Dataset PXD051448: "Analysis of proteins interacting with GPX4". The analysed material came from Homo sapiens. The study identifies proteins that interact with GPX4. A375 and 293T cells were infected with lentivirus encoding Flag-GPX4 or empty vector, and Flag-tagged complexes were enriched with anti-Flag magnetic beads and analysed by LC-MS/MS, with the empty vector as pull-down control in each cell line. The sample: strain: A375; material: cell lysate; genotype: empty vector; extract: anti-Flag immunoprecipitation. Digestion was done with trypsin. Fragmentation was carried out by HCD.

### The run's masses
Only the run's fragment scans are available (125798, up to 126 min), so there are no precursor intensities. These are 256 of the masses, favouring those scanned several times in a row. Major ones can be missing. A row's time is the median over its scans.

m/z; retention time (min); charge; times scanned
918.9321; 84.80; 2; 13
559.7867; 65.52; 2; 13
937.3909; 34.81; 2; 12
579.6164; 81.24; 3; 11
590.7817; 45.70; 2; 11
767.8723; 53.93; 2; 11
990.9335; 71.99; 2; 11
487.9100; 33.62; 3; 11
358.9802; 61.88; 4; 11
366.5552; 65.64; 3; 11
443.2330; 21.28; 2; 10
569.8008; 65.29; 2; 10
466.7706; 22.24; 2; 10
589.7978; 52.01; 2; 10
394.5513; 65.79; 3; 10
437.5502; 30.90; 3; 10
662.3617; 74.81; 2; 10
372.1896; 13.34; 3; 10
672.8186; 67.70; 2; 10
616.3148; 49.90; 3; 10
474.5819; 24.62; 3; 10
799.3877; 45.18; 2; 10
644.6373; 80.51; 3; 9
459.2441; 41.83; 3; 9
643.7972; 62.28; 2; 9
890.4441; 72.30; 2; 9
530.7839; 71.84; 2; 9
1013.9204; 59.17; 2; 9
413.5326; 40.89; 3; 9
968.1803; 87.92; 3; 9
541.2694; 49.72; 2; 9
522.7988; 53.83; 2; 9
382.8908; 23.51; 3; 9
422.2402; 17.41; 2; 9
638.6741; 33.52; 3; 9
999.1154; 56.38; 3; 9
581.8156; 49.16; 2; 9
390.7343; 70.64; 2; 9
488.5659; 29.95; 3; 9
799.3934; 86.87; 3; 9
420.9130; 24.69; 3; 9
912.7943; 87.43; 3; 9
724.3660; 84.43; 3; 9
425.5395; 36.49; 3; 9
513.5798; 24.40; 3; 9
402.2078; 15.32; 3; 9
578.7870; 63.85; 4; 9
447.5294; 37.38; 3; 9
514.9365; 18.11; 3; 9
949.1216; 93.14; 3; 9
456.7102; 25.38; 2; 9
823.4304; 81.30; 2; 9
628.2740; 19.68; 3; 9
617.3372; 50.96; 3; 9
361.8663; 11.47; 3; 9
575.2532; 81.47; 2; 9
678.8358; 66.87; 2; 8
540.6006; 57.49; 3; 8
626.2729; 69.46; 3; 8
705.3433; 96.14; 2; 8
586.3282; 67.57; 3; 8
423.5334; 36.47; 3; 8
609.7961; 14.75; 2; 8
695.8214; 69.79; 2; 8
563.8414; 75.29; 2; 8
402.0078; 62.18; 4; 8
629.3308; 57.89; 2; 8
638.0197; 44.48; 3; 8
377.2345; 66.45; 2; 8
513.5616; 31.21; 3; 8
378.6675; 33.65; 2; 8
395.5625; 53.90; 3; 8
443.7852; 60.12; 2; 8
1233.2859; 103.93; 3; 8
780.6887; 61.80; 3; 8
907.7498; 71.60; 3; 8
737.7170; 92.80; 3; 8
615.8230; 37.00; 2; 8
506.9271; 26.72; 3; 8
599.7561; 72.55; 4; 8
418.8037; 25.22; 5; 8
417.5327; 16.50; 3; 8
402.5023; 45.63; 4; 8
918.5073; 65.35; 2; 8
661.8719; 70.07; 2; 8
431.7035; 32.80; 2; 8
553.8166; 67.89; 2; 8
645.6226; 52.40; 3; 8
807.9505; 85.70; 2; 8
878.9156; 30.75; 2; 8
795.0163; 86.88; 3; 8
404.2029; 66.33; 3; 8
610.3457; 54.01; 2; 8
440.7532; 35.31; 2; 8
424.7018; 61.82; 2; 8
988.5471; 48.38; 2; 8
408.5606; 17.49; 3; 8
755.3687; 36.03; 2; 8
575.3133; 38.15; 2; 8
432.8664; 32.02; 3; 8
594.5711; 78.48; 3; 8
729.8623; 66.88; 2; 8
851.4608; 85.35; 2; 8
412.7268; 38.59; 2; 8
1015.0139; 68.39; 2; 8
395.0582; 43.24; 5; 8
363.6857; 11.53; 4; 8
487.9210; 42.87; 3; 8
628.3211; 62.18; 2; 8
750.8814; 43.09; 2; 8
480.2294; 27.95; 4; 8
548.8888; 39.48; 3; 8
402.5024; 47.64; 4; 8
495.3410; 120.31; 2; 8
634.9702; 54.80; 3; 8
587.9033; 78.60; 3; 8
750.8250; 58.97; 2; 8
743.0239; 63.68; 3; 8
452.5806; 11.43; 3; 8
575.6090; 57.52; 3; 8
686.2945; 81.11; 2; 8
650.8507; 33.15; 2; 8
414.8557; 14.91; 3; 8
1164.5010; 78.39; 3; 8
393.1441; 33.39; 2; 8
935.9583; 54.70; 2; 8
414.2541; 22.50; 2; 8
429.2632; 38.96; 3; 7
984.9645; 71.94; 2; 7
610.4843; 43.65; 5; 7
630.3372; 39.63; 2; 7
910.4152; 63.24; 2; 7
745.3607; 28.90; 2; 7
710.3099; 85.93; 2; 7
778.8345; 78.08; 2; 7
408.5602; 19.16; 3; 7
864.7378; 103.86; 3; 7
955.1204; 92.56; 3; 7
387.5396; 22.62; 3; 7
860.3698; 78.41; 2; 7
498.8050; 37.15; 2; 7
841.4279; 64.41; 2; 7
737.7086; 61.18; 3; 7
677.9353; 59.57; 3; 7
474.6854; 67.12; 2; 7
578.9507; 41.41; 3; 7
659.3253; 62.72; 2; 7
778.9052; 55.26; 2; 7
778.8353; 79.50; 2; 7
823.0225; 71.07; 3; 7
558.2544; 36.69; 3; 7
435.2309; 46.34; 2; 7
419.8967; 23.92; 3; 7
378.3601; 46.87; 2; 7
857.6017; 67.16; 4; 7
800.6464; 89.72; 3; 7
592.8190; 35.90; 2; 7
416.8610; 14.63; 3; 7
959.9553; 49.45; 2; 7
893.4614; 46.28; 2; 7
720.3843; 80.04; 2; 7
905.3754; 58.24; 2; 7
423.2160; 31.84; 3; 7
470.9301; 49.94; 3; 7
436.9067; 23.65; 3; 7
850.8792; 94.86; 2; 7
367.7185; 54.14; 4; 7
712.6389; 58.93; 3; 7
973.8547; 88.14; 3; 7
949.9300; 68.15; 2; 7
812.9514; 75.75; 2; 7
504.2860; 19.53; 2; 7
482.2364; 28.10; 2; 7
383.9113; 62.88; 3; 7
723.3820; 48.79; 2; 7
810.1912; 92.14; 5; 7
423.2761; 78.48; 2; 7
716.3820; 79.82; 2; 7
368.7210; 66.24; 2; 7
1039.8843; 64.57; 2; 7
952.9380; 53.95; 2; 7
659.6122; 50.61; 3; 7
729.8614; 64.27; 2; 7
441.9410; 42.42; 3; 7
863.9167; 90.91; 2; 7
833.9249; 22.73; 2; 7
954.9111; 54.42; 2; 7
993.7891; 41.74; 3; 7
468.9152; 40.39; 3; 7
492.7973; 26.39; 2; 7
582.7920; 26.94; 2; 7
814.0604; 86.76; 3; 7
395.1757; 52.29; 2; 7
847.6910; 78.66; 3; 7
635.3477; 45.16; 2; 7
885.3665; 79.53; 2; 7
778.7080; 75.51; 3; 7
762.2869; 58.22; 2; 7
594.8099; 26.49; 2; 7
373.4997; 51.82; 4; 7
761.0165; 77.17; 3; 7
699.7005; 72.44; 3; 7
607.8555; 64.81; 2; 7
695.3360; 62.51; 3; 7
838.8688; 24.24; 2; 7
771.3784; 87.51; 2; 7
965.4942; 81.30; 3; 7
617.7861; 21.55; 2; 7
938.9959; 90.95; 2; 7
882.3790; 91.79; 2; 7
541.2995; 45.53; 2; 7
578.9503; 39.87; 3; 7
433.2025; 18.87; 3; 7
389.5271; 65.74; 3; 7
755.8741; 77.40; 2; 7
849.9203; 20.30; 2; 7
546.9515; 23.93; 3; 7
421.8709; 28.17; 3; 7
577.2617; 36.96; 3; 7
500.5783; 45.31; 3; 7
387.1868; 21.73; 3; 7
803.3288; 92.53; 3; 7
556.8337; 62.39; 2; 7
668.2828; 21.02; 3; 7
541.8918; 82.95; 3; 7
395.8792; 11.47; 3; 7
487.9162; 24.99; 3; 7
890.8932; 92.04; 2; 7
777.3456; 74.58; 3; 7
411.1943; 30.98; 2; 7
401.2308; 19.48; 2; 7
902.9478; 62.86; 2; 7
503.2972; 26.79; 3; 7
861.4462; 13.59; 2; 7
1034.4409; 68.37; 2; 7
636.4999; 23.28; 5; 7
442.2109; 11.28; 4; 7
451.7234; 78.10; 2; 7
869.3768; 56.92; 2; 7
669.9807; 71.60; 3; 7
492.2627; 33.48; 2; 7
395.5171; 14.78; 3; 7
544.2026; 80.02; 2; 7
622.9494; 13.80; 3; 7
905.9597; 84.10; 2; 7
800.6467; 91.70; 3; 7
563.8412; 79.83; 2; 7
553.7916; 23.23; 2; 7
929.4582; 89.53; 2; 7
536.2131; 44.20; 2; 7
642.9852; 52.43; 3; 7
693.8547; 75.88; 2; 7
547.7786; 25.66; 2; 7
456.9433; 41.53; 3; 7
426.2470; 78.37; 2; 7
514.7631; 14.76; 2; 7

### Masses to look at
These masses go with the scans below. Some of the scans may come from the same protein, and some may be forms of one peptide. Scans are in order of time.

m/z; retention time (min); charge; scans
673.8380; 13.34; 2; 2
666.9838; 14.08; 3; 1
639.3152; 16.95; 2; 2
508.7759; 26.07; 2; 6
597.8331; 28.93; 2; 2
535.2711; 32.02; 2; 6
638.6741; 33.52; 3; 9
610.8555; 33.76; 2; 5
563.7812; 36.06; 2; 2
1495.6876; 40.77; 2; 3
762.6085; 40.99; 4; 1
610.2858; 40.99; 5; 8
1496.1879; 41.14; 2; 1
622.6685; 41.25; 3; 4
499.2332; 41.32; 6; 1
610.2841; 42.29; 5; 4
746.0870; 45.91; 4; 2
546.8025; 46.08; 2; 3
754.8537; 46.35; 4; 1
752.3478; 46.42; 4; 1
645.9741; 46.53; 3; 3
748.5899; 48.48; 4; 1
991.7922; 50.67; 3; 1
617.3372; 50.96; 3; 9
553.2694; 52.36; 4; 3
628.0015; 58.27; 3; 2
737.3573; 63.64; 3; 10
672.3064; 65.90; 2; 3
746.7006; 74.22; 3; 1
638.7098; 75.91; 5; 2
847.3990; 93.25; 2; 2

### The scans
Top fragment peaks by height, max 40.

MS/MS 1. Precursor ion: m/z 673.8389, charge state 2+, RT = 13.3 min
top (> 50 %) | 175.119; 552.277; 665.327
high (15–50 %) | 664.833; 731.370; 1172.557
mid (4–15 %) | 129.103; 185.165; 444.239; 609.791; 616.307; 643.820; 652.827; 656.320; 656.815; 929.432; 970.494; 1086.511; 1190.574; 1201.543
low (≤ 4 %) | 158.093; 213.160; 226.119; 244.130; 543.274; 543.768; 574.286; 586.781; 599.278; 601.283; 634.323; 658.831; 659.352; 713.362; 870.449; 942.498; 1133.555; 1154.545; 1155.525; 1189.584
Assignments: none
Shortlist: none found

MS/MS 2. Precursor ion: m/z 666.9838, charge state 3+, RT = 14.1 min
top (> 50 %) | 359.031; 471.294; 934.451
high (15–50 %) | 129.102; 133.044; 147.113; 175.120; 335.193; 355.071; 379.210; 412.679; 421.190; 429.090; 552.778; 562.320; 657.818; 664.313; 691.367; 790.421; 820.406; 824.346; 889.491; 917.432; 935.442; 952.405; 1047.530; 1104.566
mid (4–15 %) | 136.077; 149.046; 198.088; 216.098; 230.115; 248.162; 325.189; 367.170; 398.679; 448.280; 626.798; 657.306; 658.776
Assignments: {"147.113": "y1 +K", "248.162": "y2 +T", "335.193": "y3 +S", "448.280": "y4 +L", "562.320": "y5 +N", "691.367": "y6 +E", "820.406": "y7 +E", "934.451": "y8 +N", "1047.530": "y9 +L", "379.210": "b3 +IQH", "664.313": "b6 +NGN", "824.346": "b7 +C(cam)", "412.679": "b7++", "952.405": "b8 +Q", "129.102": "y1-H2O", "917.432": "y8-NH3", "133.044": "imm. C(cam)"}
Shortlist:
* IQHNGNC(cam)QLNEENLSTK (prob. 0.99)

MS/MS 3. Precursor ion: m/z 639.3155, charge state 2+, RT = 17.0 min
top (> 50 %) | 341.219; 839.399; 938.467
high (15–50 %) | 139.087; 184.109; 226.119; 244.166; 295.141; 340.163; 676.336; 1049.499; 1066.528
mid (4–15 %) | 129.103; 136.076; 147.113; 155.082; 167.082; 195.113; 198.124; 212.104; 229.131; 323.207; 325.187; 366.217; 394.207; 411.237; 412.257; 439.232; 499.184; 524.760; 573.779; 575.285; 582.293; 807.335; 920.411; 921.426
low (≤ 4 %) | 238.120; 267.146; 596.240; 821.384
Assignments: {"582.293": "y10++", "341.219": "b3 +NII", "412.257": "b4 +A", "573.779": "y10-NH3++", "323.207": "b3-H2O"}
Shortlist:
* NIIAEM(ox)EQASR (prob. 0.45)
* IDKLEQDMER via the M+1 peak (prob. 0.20)
Different peptides fit this precursor.

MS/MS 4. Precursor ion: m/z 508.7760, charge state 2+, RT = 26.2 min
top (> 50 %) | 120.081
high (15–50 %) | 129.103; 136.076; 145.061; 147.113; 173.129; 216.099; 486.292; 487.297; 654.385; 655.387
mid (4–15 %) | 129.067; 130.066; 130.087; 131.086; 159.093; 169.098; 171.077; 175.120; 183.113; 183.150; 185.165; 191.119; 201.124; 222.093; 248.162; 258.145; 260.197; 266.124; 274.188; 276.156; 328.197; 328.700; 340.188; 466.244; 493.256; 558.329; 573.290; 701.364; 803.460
Assignments: {"147.113": "y1 +K", "276.156": "y2 +E", "486.292": "y4 +PI", "654.385": "y6 +PA", "145.061": "b2 +SG", "216.099": "b3 +A", "129.103": "y1-H2O", "130.087": "y1-NH3", "258.145": "y2-H2O", "340.188": "internal PIE", "120.081": "imm. F"}
Shortlist:
* SGAFPAPIEK (prob. 0.99)

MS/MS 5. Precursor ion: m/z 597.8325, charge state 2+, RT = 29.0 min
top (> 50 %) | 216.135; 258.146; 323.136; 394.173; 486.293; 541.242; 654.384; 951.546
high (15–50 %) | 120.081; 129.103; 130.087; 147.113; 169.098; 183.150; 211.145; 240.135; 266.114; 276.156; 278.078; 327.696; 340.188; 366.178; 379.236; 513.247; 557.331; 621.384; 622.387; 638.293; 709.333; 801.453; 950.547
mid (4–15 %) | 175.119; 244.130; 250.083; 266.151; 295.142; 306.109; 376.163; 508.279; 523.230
Assignments: {"147.113": "y1 +K", "622.387": "y4 +RYR", "951.546": "y7 +SEI", "244.130": "b2 +(cam)-VS", "130.087": "y1-NH3", "129.103": "a1", "216.135": "a2"}
Shortlist:
* (cam)-VSSEIRYRK (prob. 0.35)
* FPPVVFYTPK (prob. 0.20)
Different peptides fit this precursor.

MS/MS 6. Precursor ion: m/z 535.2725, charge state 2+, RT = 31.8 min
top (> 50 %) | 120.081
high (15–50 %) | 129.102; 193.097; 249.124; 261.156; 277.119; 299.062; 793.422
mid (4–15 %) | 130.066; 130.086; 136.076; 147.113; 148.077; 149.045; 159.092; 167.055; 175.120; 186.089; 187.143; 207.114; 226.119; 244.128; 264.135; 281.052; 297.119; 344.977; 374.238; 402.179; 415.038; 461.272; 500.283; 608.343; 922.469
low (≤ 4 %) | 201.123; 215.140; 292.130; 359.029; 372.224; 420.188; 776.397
Assignments: {"147.113": "y1 +K", "261.156": "y2 +N", "374.238": "y3 +I", "461.272": "y4 +S", "608.343": "y5 +F", "793.422": "y7 +GQ", "922.469": "y8 +E", "277.119": "b2 +FE", "129.102": "y1-H2O", "130.086": "y1-NH3", "244.128": "y2-NH3", "776.397": "y7-NH3", "249.124": "a2", "186.089": "internal GQ", "201.123": "internal SI", "420.188": "internal GQFS", "120.081": "imm. F"}
Shortlist:
* FEGQFSINK (prob. 0.99)

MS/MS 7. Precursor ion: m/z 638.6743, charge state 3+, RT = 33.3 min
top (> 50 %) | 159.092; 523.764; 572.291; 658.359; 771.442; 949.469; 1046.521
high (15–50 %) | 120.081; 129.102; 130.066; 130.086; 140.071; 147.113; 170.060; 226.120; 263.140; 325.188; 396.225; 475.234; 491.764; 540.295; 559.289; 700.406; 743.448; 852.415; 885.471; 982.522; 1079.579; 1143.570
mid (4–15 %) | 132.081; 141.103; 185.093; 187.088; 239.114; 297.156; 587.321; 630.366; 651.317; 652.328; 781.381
Assignments: {"147.113": "y1 +K", "652.328": "y5", "781.381": "y6 +E", "852.415": "y7 +A", "949.469": "y8 +P", "475.234": "y8++", "1046.521": "y9 +P", "523.764": "y9++", "1143.570": "y10 +P", "572.291": "y10++", "297.156": "b3 +APQ", "396.225": "b4 +V", "559.289": "b5 +Y", "658.359": "b6 +V", "771.442": "b7 +L", "129.102": "y1-H2O", "130.086": "y1-NH3", "885.471": "y8-CH4SO", "982.522": "y9-CH4SO", "491.764": "y9-CH4SO++", "1079.579": "y10-CH4SO", "540.295": "y10-CH4SO++", "141.103": "a2", "630.366": "a6", "743.448": "a7", "226.120": "internal PQ", "263.140": "internal VY", "325.188": "internal PQV", "587.321": "internal PQVYV", "700.406": "internal PQVYVL"}
Shortlist:
* APQVYVLPPPAEEM(ox)TKK (prob. 0.99)

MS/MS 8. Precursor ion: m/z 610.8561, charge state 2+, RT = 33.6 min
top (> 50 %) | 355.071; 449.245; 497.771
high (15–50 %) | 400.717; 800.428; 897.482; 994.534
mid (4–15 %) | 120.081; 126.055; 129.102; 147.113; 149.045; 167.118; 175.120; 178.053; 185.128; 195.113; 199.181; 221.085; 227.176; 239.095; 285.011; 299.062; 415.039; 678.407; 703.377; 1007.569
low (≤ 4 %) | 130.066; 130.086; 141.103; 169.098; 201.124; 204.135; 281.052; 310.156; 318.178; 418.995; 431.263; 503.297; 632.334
Assignments: {"175.120": "y1 +R", "503.297": "y4 +QLS", "632.334": "y5 +E", "703.377": "y6 +A", "800.428": "y7 +P", "400.717": "y7++", "897.482": "y8 +P", "449.245": "y8++", "994.534": "y9 +P", "497.771": "y9++", "227.176": "b2 +IL", "199.181": "a2", "141.103": "internal PA-CO", "167.118": "internal PP-CO", "169.098": "internal PA", "195.113": "internal PP", "201.124": "internal LS"}
Shortlist:
* ILPPPAEQLSR (prob. 0.99)

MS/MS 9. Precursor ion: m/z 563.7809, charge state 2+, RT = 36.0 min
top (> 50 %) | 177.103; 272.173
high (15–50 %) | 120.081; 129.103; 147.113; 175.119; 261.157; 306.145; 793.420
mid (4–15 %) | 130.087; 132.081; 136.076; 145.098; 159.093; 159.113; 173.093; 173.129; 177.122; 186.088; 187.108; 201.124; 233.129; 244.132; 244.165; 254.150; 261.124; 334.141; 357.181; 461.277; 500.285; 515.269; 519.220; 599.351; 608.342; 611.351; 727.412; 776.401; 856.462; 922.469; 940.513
Relative to scan 6, this peptide measures about 57.02 Da heavier. Recurring here: scan 6's y1, y2, y4, y5, y7 and y8. Moved by the same mass: scan 6's b2 to 334.141.
Assignments: {"147.113": "y1 +K", "261.157": "y2 +N", "461.277": "y4 +SI", "608.342": "y5 +F", "793.420": "y7 +GQ", "922.469": "y8 +E", "334.141": "b2 +(cam)-FE", "519.220": "b4 +GQ", "129.103": "y1-H2O", "130.087": "y1-NH3", "244.132": "y2-NH3", "776.401": "y7-NH3", "177.103": "a1", "306.145": "a2", "173.129": "internal SI-CO", "186.088": "internal GQ", "201.124": "internal SI", "120.081": "imm. F"}
Shortlist:
* (cam)-FEGQFSINK (prob. 0.85)

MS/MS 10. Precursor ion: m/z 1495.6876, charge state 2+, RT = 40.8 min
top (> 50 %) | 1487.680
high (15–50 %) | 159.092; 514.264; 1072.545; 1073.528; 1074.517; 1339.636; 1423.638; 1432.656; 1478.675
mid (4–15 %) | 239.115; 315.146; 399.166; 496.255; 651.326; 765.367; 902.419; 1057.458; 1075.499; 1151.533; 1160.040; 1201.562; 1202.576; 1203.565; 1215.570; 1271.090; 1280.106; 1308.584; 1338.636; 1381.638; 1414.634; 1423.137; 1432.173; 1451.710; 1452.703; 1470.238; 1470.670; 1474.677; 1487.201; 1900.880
Assignments: {"514.264": "y4", "651.326": "y5 +H", "765.367": "y6 +N", "902.419": "y7 +H", "1072.545": "y9 +GL", "1201.562": "y10 +E", "1338.636": "y11 +H", "1451.710": "y12 +L", "496.255": "y4-H2O", "399.166": "b3-H2O", "159.092": "imm. W", "1339.636": "y11 iso1", "1452.703": "y12 iso1"}
Shortlist:
* ETWQQGNTFTC(cam)SVLHEGLHNHHTEK (prob. 0.90)

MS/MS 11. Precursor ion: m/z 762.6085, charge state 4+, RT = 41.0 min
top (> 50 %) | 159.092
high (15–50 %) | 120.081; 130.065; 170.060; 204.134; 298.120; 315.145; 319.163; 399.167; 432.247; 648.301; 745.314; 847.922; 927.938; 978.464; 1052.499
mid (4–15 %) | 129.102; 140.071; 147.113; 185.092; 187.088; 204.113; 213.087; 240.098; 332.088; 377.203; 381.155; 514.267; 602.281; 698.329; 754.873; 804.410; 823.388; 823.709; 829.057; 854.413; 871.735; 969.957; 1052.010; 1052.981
Assignments: {"147.113": "y1 +K", "377.203": "y3 +TE", "514.267": "y4 +H", "698.329": "y11++", "754.873": "y12++ +L", "804.410": "y13++ +V", "847.922": "y14++ +S", "927.938": "y15++ +C(cam)", "978.464": "y16++ +T", "129.102": "y1-H2O", "969.957": "y16-NH3++", "213.087": "b2-H2O", "399.167": "b3-H2O", "315.145": "internal WQ", "120.081": "imm. F", "159.092": "imm. W"}
Shortlist:
* ETWQQGNTFTC(cam)SVLHEGLHNH(cam)HTEK (prob. 0.10)
* ETWQQGNTFTC(cam)SVLHEGLH(cam)NHHTEK (prob. 0.10)
* ETWQQGNTFTC(cam)SVLH(cam)EGLHNHHTEK (prob. 0.10)
The site of the modification is ambiguous.

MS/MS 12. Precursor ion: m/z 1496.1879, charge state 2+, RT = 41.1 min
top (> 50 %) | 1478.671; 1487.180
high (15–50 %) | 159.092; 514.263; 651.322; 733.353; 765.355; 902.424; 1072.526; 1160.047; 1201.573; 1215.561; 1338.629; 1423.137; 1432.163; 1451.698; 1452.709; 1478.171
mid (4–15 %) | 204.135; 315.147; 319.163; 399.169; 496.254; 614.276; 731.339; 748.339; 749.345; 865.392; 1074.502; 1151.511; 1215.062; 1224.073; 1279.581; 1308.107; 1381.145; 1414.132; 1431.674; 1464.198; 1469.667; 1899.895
Assignments: {"514.263": "y4", "651.322": "y5 +H", "765.355": "y6 +N", "902.424": "y7 +H", "1072.526": "y9 +GL", "1201.573": "y10 +E", "1338.629": "y11 +H", "1451.698": "y12 +L", "1160.047": "y20++", "1224.073": "y21++ +Q", "1381.145": "y23++ +WQ", "1431.674": "y24++ +T", "1423.137": "b24++", "496.254": "y4-H2O", "748.339": "y6-NH3", "1151.511": "y20-NH3++", "1215.062": "y21-H2O++", "1215.561": "y21-NH3++", "1279.581": "y22-NH3++", "399.169": "b3-H2O", "1414.132": "b24-H2O++", "1487.180": "precursor-H2O++", "315.147": "internal WQ", "159.092": "imm. W", "1452.709": "y12 iso1"}
Shortlist:
* ETWQQGN(deam)TFTC(cam)SVLHEGLHNHHTEK (prob. 0.15)
* ETWQQGNTFTC(cam)SVLHEGLHNHHTEK via the M+1 peak (prob. 0.10)
* ETWQQ(deam)GNTFTC(cam)SVLHEGLHNHHTEK (prob. 0.10)

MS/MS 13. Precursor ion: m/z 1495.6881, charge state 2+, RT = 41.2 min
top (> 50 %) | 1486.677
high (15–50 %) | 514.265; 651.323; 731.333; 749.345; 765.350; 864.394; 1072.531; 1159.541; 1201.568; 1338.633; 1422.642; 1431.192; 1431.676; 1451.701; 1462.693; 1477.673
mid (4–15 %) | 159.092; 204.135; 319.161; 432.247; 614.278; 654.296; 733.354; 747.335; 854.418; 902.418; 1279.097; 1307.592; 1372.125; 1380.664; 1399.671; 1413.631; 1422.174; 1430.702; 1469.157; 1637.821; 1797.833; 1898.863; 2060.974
The same precursor as scan 10 and at about the same time. Shared peaks include scan 10's y4, y5, y6, y7, y9, y10, y11 and y12.
Assignments: {"514.265": "y4", "651.323": "y5 +H", "765.350": "y6 +N", "902.418": "y7 +H", "1072.531": "y9 +GL", "1201.568": "y10 +E", "1338.633": "y11 +H", "1451.701": "y12 +L", "1637.821": "y14 +SV", "1797.833": "y15 +C(cam)", "1898.863": "y16 +T", "1159.541": "y20++", "1380.664": "y23++ +WQQ", "1307.592": "b22++", "1422.642": "b24++ +TE", "1279.097": "y22-NH3++", "1372.125": "y23-NH3++", "1422.174": "y24-H2O++", "1413.631": "b24-H2O++", "1486.677": "precursor-H2O++", "159.092": "imm. W"}
Shortlist:
* ETWQQGNTFTC(cam)SVLHEGLHNHHTEK (prob. 0.99)

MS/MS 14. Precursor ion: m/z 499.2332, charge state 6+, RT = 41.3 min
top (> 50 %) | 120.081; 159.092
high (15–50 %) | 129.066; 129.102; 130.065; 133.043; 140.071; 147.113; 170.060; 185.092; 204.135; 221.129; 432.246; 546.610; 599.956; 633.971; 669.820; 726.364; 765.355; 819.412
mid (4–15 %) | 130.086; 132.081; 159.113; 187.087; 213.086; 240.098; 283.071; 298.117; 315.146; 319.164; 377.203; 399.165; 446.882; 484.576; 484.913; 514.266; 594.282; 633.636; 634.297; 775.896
Assignments: {"147.113": "y1 +K", "377.203": "y3 +TE", "514.266": "y4 +H", "669.820": "y11++", "446.882": "y11+++", "726.364": "y12++ +L", "484.576": "y12+++", "775.896": "y13++ +V", "819.412": "y14++ +S", "546.610": "y14+++", "599.956": "y15+++ +C(cam)", "633.636": "y16+++ +T", "129.102": "y1-H2O", "130.086": "y1-NH3", "634.297": "y5-NH3", "213.086": "b2-H2O", "399.165": "b3-H2O", "315.146": "internal WQ", "120.081": "imm. F", "133.043": "imm. C(cam)", "159.092": "imm. W", "484.913": "y12+++ iso1", "633.971": "y16+++ iso1"}
Shortlist:
* ETWQQGNTFTC(cam)SVLHEGLHNHHTEK (prob. 0.90)

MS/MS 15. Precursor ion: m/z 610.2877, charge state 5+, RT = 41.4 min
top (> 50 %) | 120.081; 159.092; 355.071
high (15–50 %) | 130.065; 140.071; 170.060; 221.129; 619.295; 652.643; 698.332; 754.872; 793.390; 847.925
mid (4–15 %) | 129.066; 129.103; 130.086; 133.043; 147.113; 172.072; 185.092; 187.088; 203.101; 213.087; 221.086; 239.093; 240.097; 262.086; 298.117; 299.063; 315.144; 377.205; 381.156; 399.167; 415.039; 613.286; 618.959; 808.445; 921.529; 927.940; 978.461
Assignments: {"147.113": "y1 +K", "377.205": "y3 +TE", "698.332": "y11++", "754.872": "y12++ +L", "847.925": "y14++ +SV", "927.940": "y15++ +C(cam)", "618.959": "y15+++", "978.461": "y16++ +T", "652.643": "y16+++", "129.103": "y1-H2O", "130.086": "y1-NH3", "213.087": "b2-H2O", "399.167": "b3-H2O", "203.101": "a2", "172.072": "internal GN", "262.086": "internal TC(cam)", "315.144": "internal WQ", "120.081": "imm. F", "133.043": "imm. C(cam)", "159.092": "imm. W", "619.295": "y15+++ iso1"}
Shortlist:
* ETWQQGNTFTC(cam)SVLHEGLHNH(cam)HTEK (prob. 0.10)
* ETWQQGNTFTC(cam)SVLHEGLHNHH(cam)TEK (prob. 0.10)
* ETWQQGNTFTC(cam)SVLHEGLH(cam)NHHTEK (prob. 0.10)
* ETWQQGNTFTC(cam)SVLH(cam)EGLHNHHTEK (prob. 0.05)
The site of the modification is ambiguous.

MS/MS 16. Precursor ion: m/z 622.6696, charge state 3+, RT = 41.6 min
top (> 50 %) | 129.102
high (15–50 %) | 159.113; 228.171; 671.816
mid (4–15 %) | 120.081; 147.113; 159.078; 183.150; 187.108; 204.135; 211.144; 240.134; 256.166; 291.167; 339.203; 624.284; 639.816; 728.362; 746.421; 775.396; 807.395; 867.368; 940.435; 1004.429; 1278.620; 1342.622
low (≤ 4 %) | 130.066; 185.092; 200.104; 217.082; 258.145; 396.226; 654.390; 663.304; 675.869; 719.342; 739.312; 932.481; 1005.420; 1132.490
Assignments: {"147.113": "y1 +K", "204.135": "y2 +G", "675.869": "y11++", "187.108": "b2 +SV", "129.102": "y1-H2O", "159.113": "a2"}
Shortlist:
* SVSELPIVHRDW(ox)LNGK (prob. 0.15)
* SVSELPIVH(ox)RDWLNGK (prob. 0.15)
* SVSELP(ox)IVHRDWLNGK (prob. 0.05)
The site of the modification is ambiguous.

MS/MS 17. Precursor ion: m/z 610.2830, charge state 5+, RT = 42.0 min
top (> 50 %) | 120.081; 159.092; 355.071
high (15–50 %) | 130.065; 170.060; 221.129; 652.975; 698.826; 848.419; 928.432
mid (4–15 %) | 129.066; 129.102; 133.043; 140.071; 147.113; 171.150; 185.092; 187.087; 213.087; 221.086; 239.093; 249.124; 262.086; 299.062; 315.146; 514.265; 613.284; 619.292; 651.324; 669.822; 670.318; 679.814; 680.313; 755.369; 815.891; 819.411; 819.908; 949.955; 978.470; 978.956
Assignments: none
Shortlist: unidentified

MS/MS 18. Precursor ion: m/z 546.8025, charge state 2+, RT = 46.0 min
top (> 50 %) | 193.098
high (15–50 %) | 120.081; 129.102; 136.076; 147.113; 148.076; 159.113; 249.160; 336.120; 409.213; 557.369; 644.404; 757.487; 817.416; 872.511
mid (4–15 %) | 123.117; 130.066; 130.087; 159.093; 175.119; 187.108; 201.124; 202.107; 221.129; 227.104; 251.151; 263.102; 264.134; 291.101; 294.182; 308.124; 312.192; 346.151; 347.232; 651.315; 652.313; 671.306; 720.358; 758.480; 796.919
Assignments: {"147.113": "y1 +K", "347.232": "y3 +TV", "557.369": "y5 +PI", "644.404": "y6 +S", "757.487": "y7 +L", "872.511": "y8 +D", "336.120": "b2 +(cam)-YD", "129.102": "y1-H2O", "130.087": "y1-NH3", "193.098": "a1", "308.124": "a2", "201.124": "internal LS", "294.182": "internal PIT-H2O", "312.192": "internal PIT", "136.076": "imm. Y"}
Shortlist:
* (cam)-YDLSPITVK (prob. 0.85)

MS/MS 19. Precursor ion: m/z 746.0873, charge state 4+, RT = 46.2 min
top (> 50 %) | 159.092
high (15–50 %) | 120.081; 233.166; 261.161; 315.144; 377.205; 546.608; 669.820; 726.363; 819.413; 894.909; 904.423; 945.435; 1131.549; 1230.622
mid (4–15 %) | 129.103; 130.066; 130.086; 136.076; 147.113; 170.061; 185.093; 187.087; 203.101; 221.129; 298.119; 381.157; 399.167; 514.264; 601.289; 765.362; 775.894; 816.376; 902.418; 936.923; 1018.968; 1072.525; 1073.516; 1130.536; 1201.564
Compared with scan 14, this peptide measures about 9.04 Da lighter. Recurring here: that scan's y1, y3, y4, y11++, y12++, y13++, y14++ and y14+++.
Assignments: {"147.113": "y1 +K", "377.205": "y3 +TE", "514.264": "y4 +H", "765.362": "y6 +NH", "902.418": "y7 +H", "1072.525": "y9 +GL", "1201.564": "y10 +E", "601.289": "y10++", "669.820": "y11++ +H", "726.363": "y12++ +L", "775.894": "y13++ +V", "819.413": "y14++ +S", "546.608": "y14+++", "894.909": "y15++ +C(triox)", "945.435": "y16++ +T", "1018.968": "y17++ +F", "129.103": "y1-H2O", "130.086": "y1-NH3", "130.066": "y2-NH3++", "936.923": "y16-NH3++", "399.167": "b3-H2O", "203.101": "a2", "315.144": "internal WQ", "120.081": "imm. F", "159.092": "imm. W"}
Shortlist:
* ETWQQGNTFTC(triox)SVLHEGLHNHHTEK (prob. 0.90)

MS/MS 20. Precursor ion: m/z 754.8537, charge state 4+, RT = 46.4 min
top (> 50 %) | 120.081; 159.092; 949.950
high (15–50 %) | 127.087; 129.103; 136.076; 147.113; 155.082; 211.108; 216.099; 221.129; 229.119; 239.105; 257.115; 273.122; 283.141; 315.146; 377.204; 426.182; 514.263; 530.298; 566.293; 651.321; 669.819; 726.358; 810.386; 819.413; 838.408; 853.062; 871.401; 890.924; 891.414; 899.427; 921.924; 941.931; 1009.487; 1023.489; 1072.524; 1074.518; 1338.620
Against scan 13, the neutral mass is about 26.02 Da heavier. Shared peaks include that scan's y4, y5, y9 and y11.
Assignments: {"147.113": "y1 +K", "377.204": "y3 +TE", "514.263": "y4 +H", "651.321": "y5 +H", "1072.524": "y9", "1338.620": "y11 +HE", "669.819": "y11++", "726.358": "y12++ +L", "819.413": "y14++ +SV", "899.427": "y15++ +C(cam)", "949.950": "y16++ +T", "1023.489": "y17++ +F", "257.115": "b2 +(+26)-ET", "129.103": "y1-H2O", "890.924": "y15-NH3++", "239.105": "b2-H2O", "229.119": "a2", "216.099": "internal NT", "273.122": "internal GNT", "315.146": "internal WQ", "120.081": "imm. F", "159.092": "imm. W"}
Shortlist:
* (+26)-ETWQQGNTFTC(cam)SVLHEGLHNHHTEK (prob. 0.85)

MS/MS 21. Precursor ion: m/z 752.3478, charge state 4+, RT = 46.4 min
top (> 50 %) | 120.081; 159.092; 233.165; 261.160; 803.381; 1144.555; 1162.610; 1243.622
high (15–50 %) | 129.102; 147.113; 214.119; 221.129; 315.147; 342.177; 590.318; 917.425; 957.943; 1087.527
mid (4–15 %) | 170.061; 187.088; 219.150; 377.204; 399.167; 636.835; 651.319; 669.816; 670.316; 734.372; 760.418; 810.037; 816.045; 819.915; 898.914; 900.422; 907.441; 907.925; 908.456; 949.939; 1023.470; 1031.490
Assignments: {"147.113": "y1 +K", "377.204": "y3 +TE", "651.319": "y5 +HH", "734.372": "y12++", "907.441": "y15++ +C(cam)SV", "957.943": "y16++ +T", "1031.490": "y17++ +F", "129.102": "y1-H2O", "898.914": "y15-NH3++", "399.167": "b3-H2O", "120.081": "imm. F", "159.092": "imm. W"}
Shortlist:
* ETWQQGNTFTC(cam)SVLH(ox)EGLHNHHTEK (prob. 0.25)

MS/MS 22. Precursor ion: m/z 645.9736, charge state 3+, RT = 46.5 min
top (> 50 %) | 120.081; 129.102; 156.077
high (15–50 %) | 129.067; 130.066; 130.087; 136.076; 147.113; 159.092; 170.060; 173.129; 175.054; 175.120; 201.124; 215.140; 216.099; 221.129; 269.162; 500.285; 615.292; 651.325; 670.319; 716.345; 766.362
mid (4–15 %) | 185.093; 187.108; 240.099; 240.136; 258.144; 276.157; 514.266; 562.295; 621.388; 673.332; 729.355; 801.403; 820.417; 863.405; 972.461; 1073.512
Assignments: {"156.077": "y1 +H", "269.162": "y2 +L", "615.292": "y5 +C(cam)SV", "716.345": "y6 +T", "863.405": "y7 +F", "258.144": "b2 +KE", "673.332": "b5 +TWQ", "801.403": "b6 +Q", "972.461": "b8 +GN", "1073.512": "b9 +T", "240.136": "b2-H2O", "187.108": "internal SV", "216.099": "internal NT", "120.081": "imm. F", "159.092": "imm. W"}
Shortlist:
* KETWQQGNTFTC(cam)SVLH (prob. 0.99)

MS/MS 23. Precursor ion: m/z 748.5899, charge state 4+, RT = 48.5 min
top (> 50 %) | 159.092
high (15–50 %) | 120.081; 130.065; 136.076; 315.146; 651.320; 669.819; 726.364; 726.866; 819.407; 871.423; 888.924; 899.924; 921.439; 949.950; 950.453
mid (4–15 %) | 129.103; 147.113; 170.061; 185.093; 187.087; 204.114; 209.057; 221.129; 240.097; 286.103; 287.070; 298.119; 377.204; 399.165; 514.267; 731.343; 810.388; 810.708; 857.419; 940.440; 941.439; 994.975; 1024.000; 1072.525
Assignments: {"147.113": "y1 +K", "377.204": "y3 +TE", "514.267": "y4 +H", "651.320": "y5 +H", "1072.525": "y9", "669.819": "y11++ +HE", "726.364": "y12++ +L", "819.407": "y14++ +SV", "949.950": "y16++ +TC(cam)", "129.103": "y1-H2O", "941.439": "y16-NH3++", "399.165": "b3-H2O", "315.146": "internal WQ", "120.081": "imm. F", "159.092": "imm. W", "726.866": "y12++ iso1", "950.453": "y16++ iso1"}
Shortlist:
* ETWQQGN(deam)TFTC(cam)SVLHEGLHNHHTEK (prob. 0.40)
* ETWQQ(deam)GNTFTC(cam)SVLHEGLHNHHTEK (prob. 0.20)
* ETWQ(deam)QGNTFTC(cam)SVLHEGLHNHHTEK (prob. 0.20)
* ETWQQGNTFTC(cam)SVLHEGLHNHHTEK via the M+1 peak (prob. 0.05)

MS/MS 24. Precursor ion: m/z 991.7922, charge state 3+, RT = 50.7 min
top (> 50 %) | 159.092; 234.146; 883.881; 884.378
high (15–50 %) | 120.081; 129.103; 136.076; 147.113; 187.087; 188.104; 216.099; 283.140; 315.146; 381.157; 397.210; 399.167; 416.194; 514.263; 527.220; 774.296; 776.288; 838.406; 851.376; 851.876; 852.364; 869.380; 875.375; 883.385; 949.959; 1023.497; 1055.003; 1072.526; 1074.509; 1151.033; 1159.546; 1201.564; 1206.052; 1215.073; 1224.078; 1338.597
Assignments: {"147.113": "y1 +K", "514.263": "y4 +HTE", "1072.526": "y9", "1201.564": "y10 +E", "949.959": "y16++", "1023.497": "y17++ +F", "1159.546": "y20++ +GNT", "1215.073": "y21++ +Q(-nh3)", "129.103": "y1-H2O", "1151.033": "y20-NH3++", "1206.052": "y21-H2O++", "399.167": "b3-H2O", "527.220": "b4-H2O", "416.194": "internal TWQ", "120.081": "imm. F", "159.092": "imm. W"}
Shortlist:
* ETWQQ(-nh3)GNTFTC(cam)SVLHEGLHNHHTEK (prob. 0.25)
* ETWQQGN(-nh3)TFTC(cam)SVLHEGLHNHHTEK (prob. 0.15)
The site of the modification is ambiguous.

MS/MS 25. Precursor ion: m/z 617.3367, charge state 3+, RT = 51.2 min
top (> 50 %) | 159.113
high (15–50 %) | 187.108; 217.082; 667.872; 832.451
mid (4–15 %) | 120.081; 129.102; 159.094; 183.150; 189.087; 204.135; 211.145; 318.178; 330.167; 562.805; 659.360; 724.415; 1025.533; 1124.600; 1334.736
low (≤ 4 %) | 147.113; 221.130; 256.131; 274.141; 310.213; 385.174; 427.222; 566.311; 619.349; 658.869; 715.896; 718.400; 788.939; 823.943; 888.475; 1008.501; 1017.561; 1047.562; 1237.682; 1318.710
Assignments: {"147.113": "y1 +K", "204.135": "y2 +G", "318.178": "y3 +N", "888.475": "y7", "1025.533": "y8 +H", "1124.600": "y9 +V", "562.805": "y9++", "1237.682": "y10 +I", "619.349": "y10++", "1334.736": "y11 +P", "667.872": "y11++", "724.415": "y12++ +L", "788.939": "y13++ +E", "832.451": "y14++ +S", "187.108": "b2 +SV", "274.141": "b3 +S", "823.943": "b14++", "129.102": "y1-H2O", "1008.501": "y8-NH3", "658.869": "y11-H2O++", "659.360": "y11-NH3++", "715.896": "y12-NH3++", "256.131": "b3-H2O", "385.174": "b4-H2O", "159.113": "a2", "183.150": "internal LP-CO", "189.087": "internal SE-CO", "211.145": "internal LP", "217.082": "internal SE", "310.213": "internal PIV", "330.167": "internal SEL", "427.222": "internal SELP", "718.400": "internal PIVHRD", "159.094": "imm. W"}
Shortlist:
* SVSELPIVHRDWLNGK (prob. 0.99)

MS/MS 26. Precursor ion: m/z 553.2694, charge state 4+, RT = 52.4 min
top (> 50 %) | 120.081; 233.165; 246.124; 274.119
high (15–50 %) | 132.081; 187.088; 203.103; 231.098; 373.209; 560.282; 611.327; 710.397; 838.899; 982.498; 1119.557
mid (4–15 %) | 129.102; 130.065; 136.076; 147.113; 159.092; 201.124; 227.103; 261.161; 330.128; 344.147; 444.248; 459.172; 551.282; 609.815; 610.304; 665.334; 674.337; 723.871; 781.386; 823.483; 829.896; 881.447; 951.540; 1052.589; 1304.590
Assignments: {"147.113": "y1 +K", "373.209": "y3 +PE", "444.248": "y4 +A", "881.447": "y8", "982.498": "y9 +T", "1119.557": "y10 +H", "560.282": "y10++", "609.815": "y11++ +V", "674.337": "y12++ +E", "723.871": "y13++ +V", "781.386": "y14++ +D", "838.899": "y15++ +D", "274.119": "b2 +SW", "129.102": "y1-H2O", "551.282": "y10-H2O++", "829.896": "y15-H2O++", "246.124": "a2", "227.103": "internal PE", "233.165": "internal FI-CO", "261.161": "internal FI", "330.128": "internal DDV", "344.147": "internal IDD", "459.172": "internal DDVE", "120.081": "imm. F", "159.092": "imm. W"}
Shortlist:
* SWFIDDVEVHTAQTHAPEK (prob. 0.99)

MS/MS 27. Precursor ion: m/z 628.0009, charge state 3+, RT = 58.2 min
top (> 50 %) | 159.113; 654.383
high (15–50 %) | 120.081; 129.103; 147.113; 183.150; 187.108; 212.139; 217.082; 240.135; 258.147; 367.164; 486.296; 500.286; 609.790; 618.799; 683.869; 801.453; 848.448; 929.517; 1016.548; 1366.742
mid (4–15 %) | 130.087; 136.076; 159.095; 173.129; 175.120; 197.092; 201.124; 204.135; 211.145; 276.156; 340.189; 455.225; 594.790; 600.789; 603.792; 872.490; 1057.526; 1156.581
Assignments: {"147.113": "y1 +K", "204.135": "y2 +G", "1057.526": "y8", "1156.581": "y9 +V", "1366.742": "y11 +PI", "683.869": "y11++", "848.448": "y14++ +SEL", "187.108": "b2 +SV", "129.103": "y1-H2O", "130.087": "y1-NH3", "159.113": "a2", "340.189": "internal ELP", "159.095": "imm. W"}
Shortlist:
* SVSELPIVHRDW(diox)LNGK (prob. 0.35)

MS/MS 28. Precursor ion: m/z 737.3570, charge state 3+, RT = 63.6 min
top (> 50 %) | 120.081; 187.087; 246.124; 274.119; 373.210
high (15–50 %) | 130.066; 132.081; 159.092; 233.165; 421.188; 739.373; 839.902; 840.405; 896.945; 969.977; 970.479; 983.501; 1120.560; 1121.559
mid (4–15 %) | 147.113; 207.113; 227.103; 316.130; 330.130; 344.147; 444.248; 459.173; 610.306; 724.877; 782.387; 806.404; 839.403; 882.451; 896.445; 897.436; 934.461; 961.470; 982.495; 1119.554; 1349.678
Same neutral mass as scan 26, at another charge, but 11 min later. Recurring here: scan 26's b2, y1, y3, y4, y9 and y10.
Assignments: {"147.113": "y1 +K", "373.210": "y3 +PE", "444.248": "y4 +A", "982.495": "y9", "1119.554": "y10 +H", "274.119": "b2 +SW", "421.188": "b3 +F", "246.124": "a2", "227.103": "internal PE", "330.130": "internal DDV", "344.147": "internal IDD", "459.173": "internal DDVE", "120.081": "imm. F", "159.092": "imm. W"}
Shortlist:
* SWFIDDVEVHTAQTHAPEK (prob. 0.90)

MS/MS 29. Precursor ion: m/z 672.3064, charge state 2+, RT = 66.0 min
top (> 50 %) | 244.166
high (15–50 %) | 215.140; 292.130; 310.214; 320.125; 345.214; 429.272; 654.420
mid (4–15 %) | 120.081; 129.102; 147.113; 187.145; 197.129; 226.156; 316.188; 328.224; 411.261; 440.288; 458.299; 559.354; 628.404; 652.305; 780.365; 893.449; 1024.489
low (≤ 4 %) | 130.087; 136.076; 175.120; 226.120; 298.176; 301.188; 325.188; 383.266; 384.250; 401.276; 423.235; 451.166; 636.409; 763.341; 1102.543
Assignments: {"175.120": "y1 +R", "423.235": "y3 +FT", "652.305": "y6 +GGD", "780.365": "y7 +Q", "893.449": "y8 +I", "1024.489": "y9 +M", "320.125": "b2 +(cam)-DF", "451.166": "b3 +M", "763.341": "y7-NH3", "292.130": "a2", "120.081": "imm. F"}
Shortlist:
* (cam)-DFMIQGGDFTR (prob. 0.65)
* D(cam)FMIQGGDFTR (prob. 0.10)
The site of the modification is ambiguous.

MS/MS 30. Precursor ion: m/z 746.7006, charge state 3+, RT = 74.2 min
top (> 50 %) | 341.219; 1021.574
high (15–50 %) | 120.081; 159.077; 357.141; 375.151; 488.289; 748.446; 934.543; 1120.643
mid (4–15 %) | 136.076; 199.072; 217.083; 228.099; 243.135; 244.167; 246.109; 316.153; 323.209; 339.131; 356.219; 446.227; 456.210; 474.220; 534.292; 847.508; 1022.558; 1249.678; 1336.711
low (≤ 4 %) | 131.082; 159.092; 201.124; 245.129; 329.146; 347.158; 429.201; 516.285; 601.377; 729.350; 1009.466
Assignments: {"1009.466": "y9-CH4SO", "120.081": "imm. F"}
Shortlist:
* QFGFIVLTTSAGIM(ox)DHEEAR (prob. 0.30)
* QFGFIVLTTSAGIMDH(ox)EEAR (prob. 0.05)
The site of the modification is ambiguous.

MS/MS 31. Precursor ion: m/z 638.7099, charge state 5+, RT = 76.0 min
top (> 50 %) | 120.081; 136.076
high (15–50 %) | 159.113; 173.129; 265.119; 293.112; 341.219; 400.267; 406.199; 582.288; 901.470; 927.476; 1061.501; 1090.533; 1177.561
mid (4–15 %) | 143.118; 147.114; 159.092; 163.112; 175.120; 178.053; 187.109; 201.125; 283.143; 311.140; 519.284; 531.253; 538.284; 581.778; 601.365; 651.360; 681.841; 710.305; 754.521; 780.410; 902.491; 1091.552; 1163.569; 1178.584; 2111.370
Assignments: {"147.114": "y1 +K", "538.284": "y4 +YLD", "651.360": "y5 +I", "780.410": "y6 +E", "927.476": "y7 +F", "1090.533": "y8 +Y", "1177.561": "y9 +S", "901.470": "y14++", "120.081": "imm. F", "136.076": "imm. Y"}
Shortlist:
* NYIYSM(ox)DENLEFHIKVSYFEIYLDK (prob. 0.90)

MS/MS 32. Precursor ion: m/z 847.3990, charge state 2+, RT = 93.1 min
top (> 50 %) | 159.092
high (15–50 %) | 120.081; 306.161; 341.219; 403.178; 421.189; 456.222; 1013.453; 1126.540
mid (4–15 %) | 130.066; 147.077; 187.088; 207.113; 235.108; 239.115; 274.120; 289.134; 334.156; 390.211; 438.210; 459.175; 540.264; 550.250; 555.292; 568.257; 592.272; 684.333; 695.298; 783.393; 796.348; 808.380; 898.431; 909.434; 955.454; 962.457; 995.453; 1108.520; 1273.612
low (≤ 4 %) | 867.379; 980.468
Assignments: {"147.077": "y1 +Q", "456.222": "y4 +HTA", "555.292": "y5 +V", "684.333": "y6 +E", "898.431": "y8 +DV", "1013.453": "y9 +D", "1126.540": "y10 +I", "1273.612": "y11 +F", "235.108": "b2 +FS", "421.189": "b3 +W", "568.257": "b4 +F", "438.210": "y4-H2O", "995.453": "y9-H2O", "403.178": "b3-H2O", "550.250": "b4-H2O", "207.113": "a2", "540.264": "a4", "239.115": "internal HT", "274.120": "internal SW", "306.161": "internal WF-CO", "334.156": "internal WF", "459.175": "internal DDVE", "120.081": "imm. F", "159.092": "imm. W"}
Shortlist:
* FSWFIDDVEVHTAQ (prob. 0.99)

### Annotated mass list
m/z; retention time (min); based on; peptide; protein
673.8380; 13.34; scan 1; not assigned; -
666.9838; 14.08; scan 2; IQHNGNC(cam)QLNEENLSTK; SREK1 (or a close relative)
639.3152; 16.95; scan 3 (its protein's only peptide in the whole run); NIIAEM(ox)EQASR (only a guess); TSGA10, if the peptide is right (rests on one peptide)
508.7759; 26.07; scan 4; SGAFPAPIEK; -
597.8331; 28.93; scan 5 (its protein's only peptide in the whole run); (cam)-VSSEIRYRK (only a guess); GRAMD1A, if the peptide is right (rests on one peptide)
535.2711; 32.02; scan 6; FEGQFSINK; ERGIC1
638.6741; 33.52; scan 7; APQVYVLPPPAEEM(ox)TKK; -
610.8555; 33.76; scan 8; ILPPPAEQLSR; -
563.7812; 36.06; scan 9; (cam)-FEGQFSINK; ERGIC1
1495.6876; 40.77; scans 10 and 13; ETWQQGNTFTC(cam)SVLHEGLHNHHTEK; -
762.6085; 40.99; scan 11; ETWQQGNTFTC(cam)SVLHEGLHNH(cam)HTEK (only a guess); -
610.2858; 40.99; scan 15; ETWQQGNTFTC(cam)SVLHEGLHNH(cam)HTEK (only a guess); -
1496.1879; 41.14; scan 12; ETWQQGN(deam)TFTC(cam)SVLHEGLHNHHTEK (only a guess); -
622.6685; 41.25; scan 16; SVSELPIVHRDW(ox)LNGK (only a guess); -
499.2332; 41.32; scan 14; ETWQQGNTFTC(cam)SVLHEGLHNHHTEK; -
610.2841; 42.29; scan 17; not assigned; -
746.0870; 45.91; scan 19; ETWQQGNTFTC(triox)SVLHEGLHNHHTEK; -
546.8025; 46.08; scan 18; (cam)-YDLSPITVK; ERGIC1
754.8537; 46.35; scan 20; (+26)-ETWQQGNTFTC(cam)SVLHEGLHNHHTEK; -
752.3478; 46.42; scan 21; ETWQQGNTFTC(cam)SVLH(ox)EGLHNHHTEK (only a guess); -
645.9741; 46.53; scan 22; KETWQQGNTFTC(cam)SVLH; -
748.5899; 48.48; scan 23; ETWQQGN(deam)TFTC(cam)SVLHEGLHNHHTEK (modification uncertain); -
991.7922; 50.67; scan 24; ETWQQ(-nh3)GNTFTC(cam)SVLHEGLHNHHTEK (only a guess); -
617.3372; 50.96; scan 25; SVSELPIVHRDWLNGK; -
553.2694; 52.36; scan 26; SWFIDDVEVHTAQTHAPEK; -
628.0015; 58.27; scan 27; SVSELPIVHRDW(diox)LNGK (only a guess); -
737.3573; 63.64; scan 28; SWFIDDVEVHTAQTHAPEK; -
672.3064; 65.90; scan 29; (cam)-DFMIQGGDFTR (uncertain); PPIB, if the peptide is right
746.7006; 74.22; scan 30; QFGFIVLTTSAGIM(ox)DHEEAR (only a guess); RPS15A, if the peptide is right
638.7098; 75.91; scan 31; NYIYSM(ox)DENLEFHIKVSYFEIYLDK; KIF5B
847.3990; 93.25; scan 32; FSWFIDDVEVHTAQ; -

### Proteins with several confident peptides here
- Scans 6, 9 and 18: 2 peptides of Endoplasmic reticulum-Golgi intermediate compartment protein 1 (ERGIC1, Q969X5). These scans cover residues 117-125 and 233-241 of its 290 residues.